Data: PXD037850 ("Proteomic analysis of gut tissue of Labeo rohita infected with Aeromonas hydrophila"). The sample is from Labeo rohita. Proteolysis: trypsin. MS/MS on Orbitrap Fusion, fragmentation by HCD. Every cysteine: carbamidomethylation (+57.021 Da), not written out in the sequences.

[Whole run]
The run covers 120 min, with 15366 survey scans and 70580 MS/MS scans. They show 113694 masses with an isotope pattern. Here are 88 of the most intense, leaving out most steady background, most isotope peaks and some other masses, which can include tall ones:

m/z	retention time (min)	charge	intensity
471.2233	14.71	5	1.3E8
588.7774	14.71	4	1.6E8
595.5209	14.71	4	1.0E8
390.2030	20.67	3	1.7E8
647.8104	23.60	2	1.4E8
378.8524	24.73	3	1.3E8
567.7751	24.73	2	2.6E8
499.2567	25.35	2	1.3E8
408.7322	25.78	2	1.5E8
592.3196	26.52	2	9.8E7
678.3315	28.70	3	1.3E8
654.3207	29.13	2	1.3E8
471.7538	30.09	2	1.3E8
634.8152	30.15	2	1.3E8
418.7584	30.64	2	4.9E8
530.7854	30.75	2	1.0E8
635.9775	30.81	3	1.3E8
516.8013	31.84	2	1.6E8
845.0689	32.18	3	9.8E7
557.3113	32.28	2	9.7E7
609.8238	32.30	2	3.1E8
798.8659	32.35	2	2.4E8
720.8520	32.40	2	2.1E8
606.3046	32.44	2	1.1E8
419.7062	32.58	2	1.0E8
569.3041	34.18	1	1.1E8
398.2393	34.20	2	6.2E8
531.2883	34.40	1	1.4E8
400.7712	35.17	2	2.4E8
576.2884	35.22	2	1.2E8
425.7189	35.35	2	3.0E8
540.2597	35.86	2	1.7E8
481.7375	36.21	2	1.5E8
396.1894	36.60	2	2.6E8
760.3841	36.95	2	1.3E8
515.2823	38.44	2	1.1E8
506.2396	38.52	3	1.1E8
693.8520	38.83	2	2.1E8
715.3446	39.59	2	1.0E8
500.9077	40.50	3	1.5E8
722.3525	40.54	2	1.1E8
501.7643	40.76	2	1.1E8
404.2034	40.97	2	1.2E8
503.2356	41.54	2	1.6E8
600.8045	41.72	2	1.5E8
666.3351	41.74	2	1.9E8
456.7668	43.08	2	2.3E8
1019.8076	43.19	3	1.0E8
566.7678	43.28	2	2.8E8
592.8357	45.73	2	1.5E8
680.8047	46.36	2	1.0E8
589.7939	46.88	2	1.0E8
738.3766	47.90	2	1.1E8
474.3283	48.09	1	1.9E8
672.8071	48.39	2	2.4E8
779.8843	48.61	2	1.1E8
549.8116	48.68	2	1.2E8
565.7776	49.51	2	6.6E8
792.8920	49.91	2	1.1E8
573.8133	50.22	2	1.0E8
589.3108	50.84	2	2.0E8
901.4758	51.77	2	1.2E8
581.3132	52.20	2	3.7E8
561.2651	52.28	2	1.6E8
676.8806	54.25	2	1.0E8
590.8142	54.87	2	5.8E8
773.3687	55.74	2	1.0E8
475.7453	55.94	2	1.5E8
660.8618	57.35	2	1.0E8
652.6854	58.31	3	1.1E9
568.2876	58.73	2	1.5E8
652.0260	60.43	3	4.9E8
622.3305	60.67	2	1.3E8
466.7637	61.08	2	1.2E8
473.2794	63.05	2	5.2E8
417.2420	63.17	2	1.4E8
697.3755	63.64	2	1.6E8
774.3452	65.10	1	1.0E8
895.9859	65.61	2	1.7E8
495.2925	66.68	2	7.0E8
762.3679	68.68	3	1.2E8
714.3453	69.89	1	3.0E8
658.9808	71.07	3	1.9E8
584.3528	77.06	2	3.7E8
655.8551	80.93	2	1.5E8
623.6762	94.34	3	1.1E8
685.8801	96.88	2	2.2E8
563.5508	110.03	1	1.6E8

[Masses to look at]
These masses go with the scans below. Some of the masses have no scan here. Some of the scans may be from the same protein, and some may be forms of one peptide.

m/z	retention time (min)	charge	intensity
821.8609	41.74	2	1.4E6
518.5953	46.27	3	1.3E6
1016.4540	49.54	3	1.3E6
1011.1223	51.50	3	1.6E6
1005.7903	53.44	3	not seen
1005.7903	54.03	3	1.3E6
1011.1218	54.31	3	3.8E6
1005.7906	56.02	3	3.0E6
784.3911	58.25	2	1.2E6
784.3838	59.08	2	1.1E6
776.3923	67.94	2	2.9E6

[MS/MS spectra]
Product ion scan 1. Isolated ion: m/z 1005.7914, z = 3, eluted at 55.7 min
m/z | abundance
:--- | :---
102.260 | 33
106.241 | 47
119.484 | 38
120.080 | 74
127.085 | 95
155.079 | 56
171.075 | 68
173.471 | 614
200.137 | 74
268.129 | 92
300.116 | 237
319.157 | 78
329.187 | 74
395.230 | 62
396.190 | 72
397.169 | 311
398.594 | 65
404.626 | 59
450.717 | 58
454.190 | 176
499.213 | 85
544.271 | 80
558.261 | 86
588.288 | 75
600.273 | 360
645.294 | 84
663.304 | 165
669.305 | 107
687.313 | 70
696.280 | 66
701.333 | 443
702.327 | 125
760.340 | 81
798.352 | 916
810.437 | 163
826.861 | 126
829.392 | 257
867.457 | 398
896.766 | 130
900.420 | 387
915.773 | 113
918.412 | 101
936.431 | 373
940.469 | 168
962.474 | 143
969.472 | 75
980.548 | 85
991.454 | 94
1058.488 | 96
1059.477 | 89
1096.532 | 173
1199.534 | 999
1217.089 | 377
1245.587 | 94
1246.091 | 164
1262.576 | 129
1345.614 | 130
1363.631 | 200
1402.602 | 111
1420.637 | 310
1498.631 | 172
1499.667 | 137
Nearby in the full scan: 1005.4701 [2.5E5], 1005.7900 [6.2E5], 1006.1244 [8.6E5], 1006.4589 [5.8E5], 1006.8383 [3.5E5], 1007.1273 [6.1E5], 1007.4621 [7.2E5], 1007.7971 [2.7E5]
Putative peptide: GPP(+15.99)GPPGSP(+15.99)GPQGFTGPP(+15.99)GEP(+15.99)GEAGAP(+15.99)GAMGPR, very weak, 20%; or GPPGPP(+15.99)GSP(+15.99)GPQGFTGPP(+15.99)GEP(+15.99)GEAGAP(+15.99)GAMGPR, very weak, 15%; or another sequence or form, moderate, 65%
The site of the modification is ambiguous.
Protein: Collagen alpha-1(I) chain (H4Q32_010349, A0ABQ8MUG8), if the peptide is right
Assignments, assuming the first: 1199.534 is y13, 798.352 is y17(2+), 701.333 is y7, 900.420 is y10, 600.273 is y13(2+), 397.169 is internal PP(+15.99)GE, 1420.637 is b16, 829.392 is y9, 300.116 is internal P(+15.99)GE, 1363.631 is b15, 1498.631 is y16, 663.304 is b8, 1499.667 is b17-H2O, 1345.614 is b15-H2O, 1262.576 is b14, 826.861 is y18(2+), 1058.488 is b12, 127.085 is a2, 268.129 is b3, 558.261 is b7-H2O, 499.213 is internal P(+15.99)GEAGA, 645.294 is b8-H2O, 588.288 is y6, 329.187 is y3, 120.080 is imm F, 171.075 is internal P(+15.99)G, 450.717 is y10(2+), 155.079 is b2

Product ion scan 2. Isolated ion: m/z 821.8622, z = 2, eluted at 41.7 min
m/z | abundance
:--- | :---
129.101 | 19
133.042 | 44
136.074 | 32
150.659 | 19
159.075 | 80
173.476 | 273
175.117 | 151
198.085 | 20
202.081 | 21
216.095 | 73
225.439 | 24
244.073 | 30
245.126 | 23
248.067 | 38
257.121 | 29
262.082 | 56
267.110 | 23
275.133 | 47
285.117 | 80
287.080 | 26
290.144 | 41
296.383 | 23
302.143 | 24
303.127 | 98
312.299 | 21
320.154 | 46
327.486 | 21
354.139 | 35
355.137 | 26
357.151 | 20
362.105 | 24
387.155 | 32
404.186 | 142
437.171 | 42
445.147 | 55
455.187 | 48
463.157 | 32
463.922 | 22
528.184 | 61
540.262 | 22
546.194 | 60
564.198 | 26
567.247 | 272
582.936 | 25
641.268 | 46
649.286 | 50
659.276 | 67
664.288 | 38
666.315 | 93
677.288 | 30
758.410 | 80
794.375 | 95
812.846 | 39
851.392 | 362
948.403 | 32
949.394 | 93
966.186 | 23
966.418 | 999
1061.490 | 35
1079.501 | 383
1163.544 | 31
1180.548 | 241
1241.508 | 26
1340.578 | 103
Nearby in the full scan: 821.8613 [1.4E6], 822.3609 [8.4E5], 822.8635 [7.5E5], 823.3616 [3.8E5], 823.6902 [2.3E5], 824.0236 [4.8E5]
Putative peptide: TGGSCTLDGQVYNDR, very strong, 99%
Protein: Collagen alpha-1(I) chain (H4Q32_010349, A0ABQ8MUG8)
Assignments: 966.418 is y8, 1079.501 is y9, 851.392 is y7, 567.247 is y4, 1180.548 is y10, 175.117 is y1, 404.186 is y3, 1340.578 is y11, 303.127 is b4, 794.375 is y6, 666.315 is y5, 949.394 is y8-NH3, 159.075 is b2, 285.117 is b4-H2O, 216.095 is b3, 659.276 is b7-H2O, 546.194 is b6-H2O, 262.082 is internal CT, 445.147 is b5-H2O, 649.286 is y5-NH3, 275.133 is a4, 133.042 is imm C(cam), 290.144 is y2, 812.846 is prec-H2O(2+), 248.067 is internal SC, 1061.490 is y9-H2O, 387.155 is y3-NH3, 463.157 is b5, 136.074 is imm Y, 948.403 is y8-H2O, 677.288 is b7, 244.073 is internal CT-H2O, 564.198 is b6, 202.081 is internal GGS, 198.085 is b3-H2O

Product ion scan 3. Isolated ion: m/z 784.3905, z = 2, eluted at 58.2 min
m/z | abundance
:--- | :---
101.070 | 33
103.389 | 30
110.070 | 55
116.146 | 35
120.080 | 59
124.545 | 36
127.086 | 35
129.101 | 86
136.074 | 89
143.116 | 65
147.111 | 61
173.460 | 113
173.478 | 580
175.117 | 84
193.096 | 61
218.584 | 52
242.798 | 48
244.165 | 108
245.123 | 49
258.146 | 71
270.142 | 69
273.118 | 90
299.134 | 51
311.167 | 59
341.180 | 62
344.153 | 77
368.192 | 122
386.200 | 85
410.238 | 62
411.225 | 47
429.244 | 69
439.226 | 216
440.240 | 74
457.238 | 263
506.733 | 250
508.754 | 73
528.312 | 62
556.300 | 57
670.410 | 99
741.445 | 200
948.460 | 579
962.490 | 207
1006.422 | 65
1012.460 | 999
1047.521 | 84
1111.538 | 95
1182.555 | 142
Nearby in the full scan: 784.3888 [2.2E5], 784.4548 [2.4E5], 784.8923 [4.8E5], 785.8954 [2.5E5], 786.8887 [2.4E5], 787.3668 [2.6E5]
Putative peptide: SGGALAVPGPM(+15.99)GPMGPR, weak, 55%; or SGGALAVPGPMGPM(+15.99)GPR, very weak, 30%
The site of the modification is ambiguous.
Protein: Collagen alpha-1(I) chain (H4Q32_010349, A0ABQ8MUG8)
Assignments, assuming the first: 1012.460 is y10, 948.460 is y10-CH4SO, 457.238 is b6, 506.733 is y10(2+), 439.226 is b6-H2O, 1182.555 is y12, 368.192 is b5-H2O, 1111.538 is y11, 273.118 is b4, 386.200 is b5, 175.117 is y1, 429.244 is a6, 528.312 is a7, 556.300 is b7, 245.123 is a4

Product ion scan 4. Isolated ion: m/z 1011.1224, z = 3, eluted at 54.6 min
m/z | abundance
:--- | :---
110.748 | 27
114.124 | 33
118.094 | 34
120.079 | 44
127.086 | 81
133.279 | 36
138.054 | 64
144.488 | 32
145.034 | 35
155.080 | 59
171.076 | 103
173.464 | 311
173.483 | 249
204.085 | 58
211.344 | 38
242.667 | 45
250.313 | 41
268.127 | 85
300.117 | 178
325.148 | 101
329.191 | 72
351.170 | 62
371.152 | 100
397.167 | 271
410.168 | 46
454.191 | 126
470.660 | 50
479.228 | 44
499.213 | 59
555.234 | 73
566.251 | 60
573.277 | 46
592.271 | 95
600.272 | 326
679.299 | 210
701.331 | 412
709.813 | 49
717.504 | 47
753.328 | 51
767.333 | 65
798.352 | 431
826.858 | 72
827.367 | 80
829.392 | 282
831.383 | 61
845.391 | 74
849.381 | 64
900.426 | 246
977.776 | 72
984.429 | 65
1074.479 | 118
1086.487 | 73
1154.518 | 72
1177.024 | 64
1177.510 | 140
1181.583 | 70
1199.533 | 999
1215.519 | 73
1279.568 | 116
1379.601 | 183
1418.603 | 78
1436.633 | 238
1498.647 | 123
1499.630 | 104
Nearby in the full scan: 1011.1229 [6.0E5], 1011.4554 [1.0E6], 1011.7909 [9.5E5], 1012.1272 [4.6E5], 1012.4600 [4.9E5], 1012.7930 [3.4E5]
Putative peptide: GPP(+15.99)GP(+15.99)PGSP(+15.99)GPQGFTGPP(+15.99)GEP(+15.99)GEAGAPGAM(+15.99)GPR, very weak, 35%; or GP(+15.99)PGPP(+15.99)GSP(+15.99)GPQGFTGPP(+15.99)GEP(+15.99)GEAGAPGAM(+15.99)GPR, very weak, 30%; or GP(+15.99)PGP(+15.99)PGSP(+15.99)GPQGFTGPP(+15.99)GEP(+15.99)GEAGAP(+15.99)GAMGPR, very weak, 5%; or another sequence or form, very weak, 30%
The site of the modification is ambiguous.
Protein: Collagen alpha-1(I) chain (H4Q32_010349, A0ABQ8MUG8), if the peptide is right
Assignments, assuming the first: 1199.533 is y13, 798.352 is y17(2+), 701.331 is y7, 600.272 is y13(2+), 829.392 is y9, 397.167 is internal PP(+15.99)GE, 900.426 is y10, 1436.633 is b16, 679.299 is b8, 1379.601 is b15, 300.117 is internal P(+15.99)GE, 1498.647 is y16, 1074.479 is b12, 171.076 is internal P(+15.99)G, 325.148 is b4, 371.152 is internal P(+15.99)GEA, 592.271 is b7, 268.127 is b3, 127.086 is a2, 827.367 is y18(2+) M+1, 1418.603 is b16-H2O, 1086.487 is y12, 826.858 is y18(2+), 329.191 is y3, 1177.024 is y25(2+), 351.170 is y7(2+), 155.080 is b2, 499.213 is internal P(+15.99)GEAGA, 120.079 is imm F

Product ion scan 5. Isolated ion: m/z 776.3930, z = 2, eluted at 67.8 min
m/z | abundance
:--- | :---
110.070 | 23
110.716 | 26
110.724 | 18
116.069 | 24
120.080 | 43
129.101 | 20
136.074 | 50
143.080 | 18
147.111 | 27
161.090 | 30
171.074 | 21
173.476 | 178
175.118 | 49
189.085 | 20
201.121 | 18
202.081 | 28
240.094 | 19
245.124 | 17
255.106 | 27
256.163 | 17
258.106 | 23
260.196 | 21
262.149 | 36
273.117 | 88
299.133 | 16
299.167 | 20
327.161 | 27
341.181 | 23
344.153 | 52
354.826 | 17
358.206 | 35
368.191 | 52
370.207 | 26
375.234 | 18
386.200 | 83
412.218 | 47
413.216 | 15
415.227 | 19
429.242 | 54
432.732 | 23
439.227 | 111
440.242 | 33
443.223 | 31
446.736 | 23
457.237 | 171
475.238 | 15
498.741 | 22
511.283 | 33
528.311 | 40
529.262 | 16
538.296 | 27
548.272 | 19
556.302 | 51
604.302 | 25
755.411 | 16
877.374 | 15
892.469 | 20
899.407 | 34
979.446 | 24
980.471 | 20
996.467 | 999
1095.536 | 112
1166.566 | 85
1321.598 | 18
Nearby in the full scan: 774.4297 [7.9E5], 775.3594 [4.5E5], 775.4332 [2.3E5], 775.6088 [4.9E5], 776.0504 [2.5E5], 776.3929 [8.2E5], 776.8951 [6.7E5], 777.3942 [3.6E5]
Putative peptide: SGGALAVPGPMGPMGPR, strong, 90%
Protein: Collagen alpha-1(I) chain (H4Q32_010349, A0ABQ8MUG8)
Assignments: 996.467 is y10, 457.237 is b6, 1095.536 is y11, 439.227 is b6-H2O, 273.117 is b4, 1166.566 is y12, 386.200 is b5, 429.242 is a6, 368.191 is b5-H2O, 556.302 is b7, 175.118 is y1, 528.311 is a7, 358.206 is a5, 899.407 is y9, 202.081 is b3, 538.296 is b7-H2O, 255.106 is b4-H2O, 979.446 is y10-NH3, 498.741 is y10(2+), 299.167 is internal GGAL, 548.272 is y11(2+), 256.163 is internal ALA, 245.124 is a4

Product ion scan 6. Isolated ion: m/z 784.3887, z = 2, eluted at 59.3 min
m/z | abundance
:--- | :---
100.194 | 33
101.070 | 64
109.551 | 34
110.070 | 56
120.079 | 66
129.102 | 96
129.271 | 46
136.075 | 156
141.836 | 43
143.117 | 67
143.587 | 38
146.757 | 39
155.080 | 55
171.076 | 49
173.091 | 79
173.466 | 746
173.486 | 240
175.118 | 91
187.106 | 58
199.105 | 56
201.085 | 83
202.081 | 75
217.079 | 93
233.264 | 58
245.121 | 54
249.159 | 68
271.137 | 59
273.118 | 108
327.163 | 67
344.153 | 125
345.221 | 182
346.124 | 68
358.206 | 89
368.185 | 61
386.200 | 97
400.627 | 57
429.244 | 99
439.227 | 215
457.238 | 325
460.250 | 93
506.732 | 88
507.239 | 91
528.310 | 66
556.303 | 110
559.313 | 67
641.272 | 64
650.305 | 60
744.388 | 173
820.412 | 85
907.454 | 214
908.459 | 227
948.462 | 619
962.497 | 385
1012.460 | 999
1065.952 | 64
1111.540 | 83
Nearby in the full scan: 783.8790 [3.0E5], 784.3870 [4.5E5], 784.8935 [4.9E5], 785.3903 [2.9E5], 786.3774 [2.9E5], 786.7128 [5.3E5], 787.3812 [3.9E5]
Against scan 5, the neutral mass is about 15.99 Da heavier. Recurring here: that scan's b3, b4, b5, b6, b7 and y1. Shifted by that mass, divided by the ion's charge: that scan's y10 to 1012.460, y10(2+) to 506.732, y11 to 1111.540.
Putative peptide: SGGALAVPGPM(+15.99)GPMGPR, weak, 55%; or SGGALAVPGPMGPM(+15.99)GPR, very weak, 35%
The site of the modification is ambiguous.
Protein: Collagen alpha-1(I) chain (H4Q32_010349, A0ABQ8MUG8)
Assignments, assuming the first: 1012.460 is y10, 948.462 is y10-CH4SO, 457.238 is b6, 439.227 is b6-H2O, 556.303 is b7, 273.118 is b4, 429.244 is a6, 386.200 is b5, 507.239 is y10(2+) M+1, 175.118 is y1, 358.206 is a5, 506.732 is y10(2+), 1111.540 is y11, 202.081 is b3, 528.310 is a7, 368.185 is b5-H2O, 245.121 is a4

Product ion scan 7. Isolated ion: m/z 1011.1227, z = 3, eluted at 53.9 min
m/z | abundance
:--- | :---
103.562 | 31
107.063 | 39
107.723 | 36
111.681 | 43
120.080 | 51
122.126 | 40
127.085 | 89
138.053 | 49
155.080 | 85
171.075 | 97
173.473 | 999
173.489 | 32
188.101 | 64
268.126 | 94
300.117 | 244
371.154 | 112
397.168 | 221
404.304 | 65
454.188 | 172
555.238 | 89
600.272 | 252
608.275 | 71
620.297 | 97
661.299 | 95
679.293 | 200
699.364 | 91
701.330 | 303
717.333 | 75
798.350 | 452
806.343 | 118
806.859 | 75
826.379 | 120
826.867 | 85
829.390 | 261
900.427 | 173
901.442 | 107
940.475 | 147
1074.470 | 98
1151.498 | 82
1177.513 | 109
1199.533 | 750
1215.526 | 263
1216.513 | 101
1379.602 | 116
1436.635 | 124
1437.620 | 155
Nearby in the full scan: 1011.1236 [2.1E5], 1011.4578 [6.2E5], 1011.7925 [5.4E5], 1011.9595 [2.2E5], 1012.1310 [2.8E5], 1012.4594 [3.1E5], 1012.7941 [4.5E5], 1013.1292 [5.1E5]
Putative peptide: GPP(+15.99)GPP(+15.99)GSP(+15.99)GPQGFTGP(+15.99)PGEP(+15.99)GEAGAPGAM(+15.99)GPR, very weak, 25%; or GP(+15.99)P(+15.99)GPPGSP(+15.99)GPQGFTGPP(+15.99)GEP(+15.99)GEAGAPGAM(+15.99)GPR, very weak, 5%; or another sequence or form, moderate, 70%
The site of the modification is ambiguous.
Protein: Collagen alpha-1(I) chain (H4Q32_010349, A0ABQ8MUG8), if the peptide is right
Assignments, assuming the first: 1199.533 is y13, 798.350 is y17(2+), 701.330 is y7, 829.390 is y9, 600.272 is y13(2+), 300.117 is internal GEP(+15.99), 397.168 is internal P(+15.99)PGE, 679.293 is b8, 900.427 is y10, 454.188 is internal PGEP(+15.99)G, 1436.635 is b16, 1379.602 is b15, 371.154 is internal P(+15.99)GSP(+15.99), 1074.470 is b12, 171.075 is internal P(+15.99)G, 268.126 is b3, 127.085 is a2, 155.080 is b2, 826.867 is y18(2+), 120.080 is imm F

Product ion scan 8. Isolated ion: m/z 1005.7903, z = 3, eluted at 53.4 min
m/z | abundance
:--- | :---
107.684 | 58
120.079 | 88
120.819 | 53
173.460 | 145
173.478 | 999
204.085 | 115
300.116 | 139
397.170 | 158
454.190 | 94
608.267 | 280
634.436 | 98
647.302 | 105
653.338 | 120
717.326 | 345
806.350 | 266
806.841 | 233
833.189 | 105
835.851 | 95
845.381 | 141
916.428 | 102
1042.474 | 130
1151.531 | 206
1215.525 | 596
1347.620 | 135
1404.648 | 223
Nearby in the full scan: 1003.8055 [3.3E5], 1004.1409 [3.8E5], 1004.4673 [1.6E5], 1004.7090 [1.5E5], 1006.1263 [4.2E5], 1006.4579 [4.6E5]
Putative peptide: GPPGPPGSP(+15.99)GPQGFTGPP(+15.99)GEP(+15.99)GEAGAP(+15.99)GAM(+15.99)GPR, very weak, 35%; or another sequence or form, moderate, 65%
Protein: Collagen alpha-1(I) chain (H4Q32_010349, A0ABQ8MUG8), if the peptide is right
Assignments: 1215.525 is y13, 717.326 is y7, 608.267 is y13(2+), 806.350 is y17(2+), 1404.648 is b16, 1151.531 is y13-CH4SO, 397.170 is internal PP(+15.99)GE, 845.381 is y9, 300.116 is internal P(+15.99)GE, 1347.620 is b15, 1042.474 is b12, 647.302 is b8, 916.428 is y10, 120.079 is imm F

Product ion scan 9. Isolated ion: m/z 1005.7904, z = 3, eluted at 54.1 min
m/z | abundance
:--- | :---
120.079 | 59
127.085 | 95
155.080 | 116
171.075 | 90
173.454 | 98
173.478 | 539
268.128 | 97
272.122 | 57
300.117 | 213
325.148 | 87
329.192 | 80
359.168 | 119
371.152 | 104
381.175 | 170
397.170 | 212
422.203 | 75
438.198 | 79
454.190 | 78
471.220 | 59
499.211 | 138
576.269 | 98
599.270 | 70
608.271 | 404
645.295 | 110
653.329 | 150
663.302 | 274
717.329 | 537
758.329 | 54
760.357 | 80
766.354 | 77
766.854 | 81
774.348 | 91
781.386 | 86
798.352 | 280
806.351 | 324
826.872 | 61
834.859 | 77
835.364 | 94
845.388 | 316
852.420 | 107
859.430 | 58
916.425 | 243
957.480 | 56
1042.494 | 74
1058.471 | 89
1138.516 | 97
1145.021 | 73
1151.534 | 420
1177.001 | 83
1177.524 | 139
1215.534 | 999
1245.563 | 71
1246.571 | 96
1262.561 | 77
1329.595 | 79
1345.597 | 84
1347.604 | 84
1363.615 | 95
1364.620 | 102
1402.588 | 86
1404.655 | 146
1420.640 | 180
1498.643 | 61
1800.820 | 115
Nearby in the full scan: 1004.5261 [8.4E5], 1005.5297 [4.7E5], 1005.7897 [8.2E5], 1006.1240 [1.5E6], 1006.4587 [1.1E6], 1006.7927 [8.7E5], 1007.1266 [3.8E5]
Putative peptide: GPP(+15.99)GPPGSPGP(+15.99)QGFTGPPGEP(+15.99)GEAGAP(+15.99)GAM(+15.99)GPR, moderate, 70%; or another sequence or form, very weak, 30%
Protein: Collagen alpha-1(I) chain (H4Q32_010349, A0ABQ8MUG8), if the peptide is right
Assignments: 1215.534 is y13, 717.329 is y7, 1151.534 is y13-CH4SO, 608.271 is y13(2+), 845.388 is y9, 798.352 is y17(2+), 663.302 is b8, 916.425 is y10, 300.117 is internal GEP(+15.99), 397.170 is internal PGEP(+15.99), 1420.640 is b16, 381.175 is internal PPGE, 653.329 is y7-CH4SO, 499.211 is internal P(+15.99)GEAGA, 359.168 is y7(2+), 155.080 is b2, 1800.820 is b20, 645.295 is b8-H2O, 371.152 is internal P(+15.99)GEA, 1364.620 is b15 M+1, 576.269 is b7, 268.128 is b3, 127.085 is a2, 1363.615 is b15, 171.075 is internal P(+15.99)G, 1058.471 is b12, 325.148 is b4, 781.386 is y9-CH4SO, 1345.597 is b15-H2O, 766.854 is y17-CH4SO(2+) M+1, 329.192 is y3, 760.357 is b9, 454.190 is internal PGEP(+15.99)G, 766.354 is y17-CH4SO(2+), 1262.561 is b14, 422.203 is b5, 599.270 is y13-H2O(2+), 1498.643 is y16, 826.872 is y18(2+), 120.079 is imm F

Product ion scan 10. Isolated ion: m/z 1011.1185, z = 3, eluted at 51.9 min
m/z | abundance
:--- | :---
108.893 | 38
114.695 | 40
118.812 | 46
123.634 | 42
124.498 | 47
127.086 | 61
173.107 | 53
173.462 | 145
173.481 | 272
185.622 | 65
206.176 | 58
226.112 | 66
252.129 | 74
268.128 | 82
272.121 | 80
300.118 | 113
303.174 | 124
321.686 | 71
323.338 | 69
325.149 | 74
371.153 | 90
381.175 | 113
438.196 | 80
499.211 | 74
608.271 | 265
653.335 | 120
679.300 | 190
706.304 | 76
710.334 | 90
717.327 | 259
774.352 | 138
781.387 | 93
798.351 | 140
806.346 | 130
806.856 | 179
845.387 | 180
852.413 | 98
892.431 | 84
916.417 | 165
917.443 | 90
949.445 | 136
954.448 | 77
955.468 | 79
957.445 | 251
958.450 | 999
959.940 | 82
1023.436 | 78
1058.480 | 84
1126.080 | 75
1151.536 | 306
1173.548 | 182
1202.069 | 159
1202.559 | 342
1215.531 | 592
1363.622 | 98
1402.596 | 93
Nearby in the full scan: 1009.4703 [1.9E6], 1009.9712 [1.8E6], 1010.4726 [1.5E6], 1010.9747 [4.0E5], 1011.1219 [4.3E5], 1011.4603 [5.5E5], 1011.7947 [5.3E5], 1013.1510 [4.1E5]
Putative peptide: GPP(+15.99)GP(+15.99)PGSPGPQGFTGP(+15.99)PGEP(+15.99)GEAGAP(+15.99)GAMGP(+15.99)R, very weak, 15%; or GP(+15.99)PGP(+15.99)PGSPGPQGFTGPP(+15.99)GEP(+15.99)GEAGAP(+15.99)GAMGP(+15.99)R, very weak, 15%; or another sequence or form, moderate, 70%
The site of the modification is ambiguous.
Protein: Collagen alpha-1(I) chain (H4Q32_010349, A0ABQ8MUG8), if the peptide is right
Assignments, assuming the first: 1215.531 is y13, 608.271 is y13(2+), 717.327 is y7, 679.300 is b8, 845.387 is y9, 916.417 is y10, 806.346 is y17(2+), 381.175 is internal PP(+15.99)GP(+15.99), 300.118 is internal GEP(+15.99), 1363.622 is b15, 371.153 is internal P(+15.99)GEA, 1058.480 is b12, 268.128 is b3, 438.196 is b5, 272.121 is internal TGP(+15.99), 325.149 is b4, 499.211 is internal P(+15.99)GEAGA, 127.086 is a2

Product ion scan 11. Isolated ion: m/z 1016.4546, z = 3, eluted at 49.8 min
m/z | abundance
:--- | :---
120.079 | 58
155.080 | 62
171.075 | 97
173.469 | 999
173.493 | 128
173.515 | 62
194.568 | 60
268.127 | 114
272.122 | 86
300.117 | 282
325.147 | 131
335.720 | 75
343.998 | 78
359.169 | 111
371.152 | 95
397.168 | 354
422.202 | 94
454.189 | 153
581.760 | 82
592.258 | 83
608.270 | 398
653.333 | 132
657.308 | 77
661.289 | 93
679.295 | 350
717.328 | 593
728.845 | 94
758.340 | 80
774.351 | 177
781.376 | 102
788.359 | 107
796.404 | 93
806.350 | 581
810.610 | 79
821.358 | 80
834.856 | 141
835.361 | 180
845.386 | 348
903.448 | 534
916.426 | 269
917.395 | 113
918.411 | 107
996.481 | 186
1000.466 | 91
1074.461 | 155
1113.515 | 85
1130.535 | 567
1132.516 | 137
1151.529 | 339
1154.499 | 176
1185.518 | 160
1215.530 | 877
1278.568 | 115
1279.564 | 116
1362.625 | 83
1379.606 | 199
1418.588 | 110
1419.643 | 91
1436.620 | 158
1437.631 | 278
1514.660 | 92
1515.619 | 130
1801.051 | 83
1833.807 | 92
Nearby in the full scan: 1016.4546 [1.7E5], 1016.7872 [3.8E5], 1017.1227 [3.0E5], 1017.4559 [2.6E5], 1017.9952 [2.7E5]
Putative peptide: GP(+15.99)PGPP(+15.99)GSP(+15.99)GPQGFTGPP(+15.99)GEP(+15.99)GEAGAP(+15.99)GAM(+15.99)GPR, very weak, 20%; or GPP(+15.99)GPP(+15.99)GSP(+15.99)GPQGFTGPP(+15.99)GEP(+15.99)GEAGAPGAM(+15.99)GP(+15.99)R, very weak, 15%; or another sequence or form, moderate, 65%
The site of the modification is ambiguous.
Protein: Collagen alpha-1(I) chain (H4Q32_010349, A0ABQ8MUG8), if the peptide is right
Assignments, assuming the first: 1215.530 is y13, 717.328 is y7, 806.350 is y17(2+), 608.270 is y13(2+), 397.168 is internal PP(+15.99)GE, 679.295 is b8, 845.386 is y9, 1151.529 is y13-CH4SO, 300.117 is internal P(+15.99)GE, 916.426 is y10, 1379.606 is b15, 835.361 is y18(2+) M+1, 774.351 is y17-CH4SO(2+), 1436.620 is b16, 1074.461 is b12, 834.856 is y18(2+), 653.333 is y7-CH4SO, 325.147 is b4, 1279.564 is b14 M+1, 1278.568 is b14, 268.127 is b3, 359.169 is y7(2+), 788.359 is y8, 171.075 is b2, 371.152 is internal P(+15.99)GSP(+15.99), 422.202 is b5, 661.289 is b8-H2O, 1514.660 is y16, 592.258 is b7, 155.080 is internal PG, 120.079 is imm F

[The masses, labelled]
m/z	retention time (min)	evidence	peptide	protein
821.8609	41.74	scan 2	TGGSCTLDGQVYNDR	Collagen alpha-1(I) chain (A0ABQ8MUG8)
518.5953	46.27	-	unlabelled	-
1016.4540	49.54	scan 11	GP(+15.99)PGPP(+15.99)GSP(+15.99)GPQGFTGPP(+15.99)GEP(+15.99)GEAGAP(+15.99)GAM(+15.99)GPR (only a guess)	Collagen alpha-1(I) chain (A0ABQ8MUG8), if the peptide is right
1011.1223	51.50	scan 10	GPP(+15.99)GP(+15.99)PGSPGPQGFTGP(+15.99)PGEP(+15.99)GEAGAP(+15.99)GAMGP(+15.99)R (only a guess)	Collagen alpha-1(I) chain (A0ABQ8MUG8), if the peptide is right
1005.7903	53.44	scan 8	GPPGPPGSP(+15.99)GPQGFTGPP(+15.99)GEP(+15.99)GEAGAP(+15.99)GAM(+15.99)GPR (only a guess)	Collagen alpha-1(I) chain (A0ABQ8MUG8), if the peptide is right
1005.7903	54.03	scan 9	GPP(+15.99)GPPGSPGP(+15.99)QGFTGPPGEP(+15.99)GEAGAP(+15.99)GAM(+15.99)GPR (uncertain)	Collagen alpha-1(I) chain (A0ABQ8MUG8), if the peptide is right
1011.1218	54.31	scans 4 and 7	GPP(+15.99)GP(+15.99)PGSP(+15.99)GPQGFTGPP(+15.99)GEP(+15.99)GEAGAPGAM(+15.99)GPR (only a guess)	Collagen alpha-1(I) chain (A0ABQ8MUG8), if the peptide is right
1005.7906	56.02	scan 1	GPP(+15.99)GPPGSP(+15.99)GPQGFTGPP(+15.99)GEP(+15.99)GEAGAP(+15.99)GAMGPR (only a guess)	Collagen alpha-1(I) chain (A0ABQ8MUG8), if the peptide is right
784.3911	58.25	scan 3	SGGALAVPGPM(+15.99)GPMGPR (site uncertain)	Collagen alpha-1(I) chain (A0ABQ8MUG8)
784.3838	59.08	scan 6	SGGALAVPGPM(+15.99)GPMGPR (site uncertain)	Collagen alpha-1(I) chain (A0ABQ8MUG8)
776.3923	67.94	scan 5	SGGALAVPGPMGPMGPR	Collagen alpha-1(I) chain (A0ABQ8MUG8)

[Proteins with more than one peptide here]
- Scans 2, 3, 5 and 6: 2 peptides of Collagen alpha-1(I) chain (H4Q32_010349, A0ABQ8MUG8). These scans cover residues 29-43 and 156-172 of its 1462 residues. Scans 1, 4, 7, 8, 9, 10 and 11 may belong here too.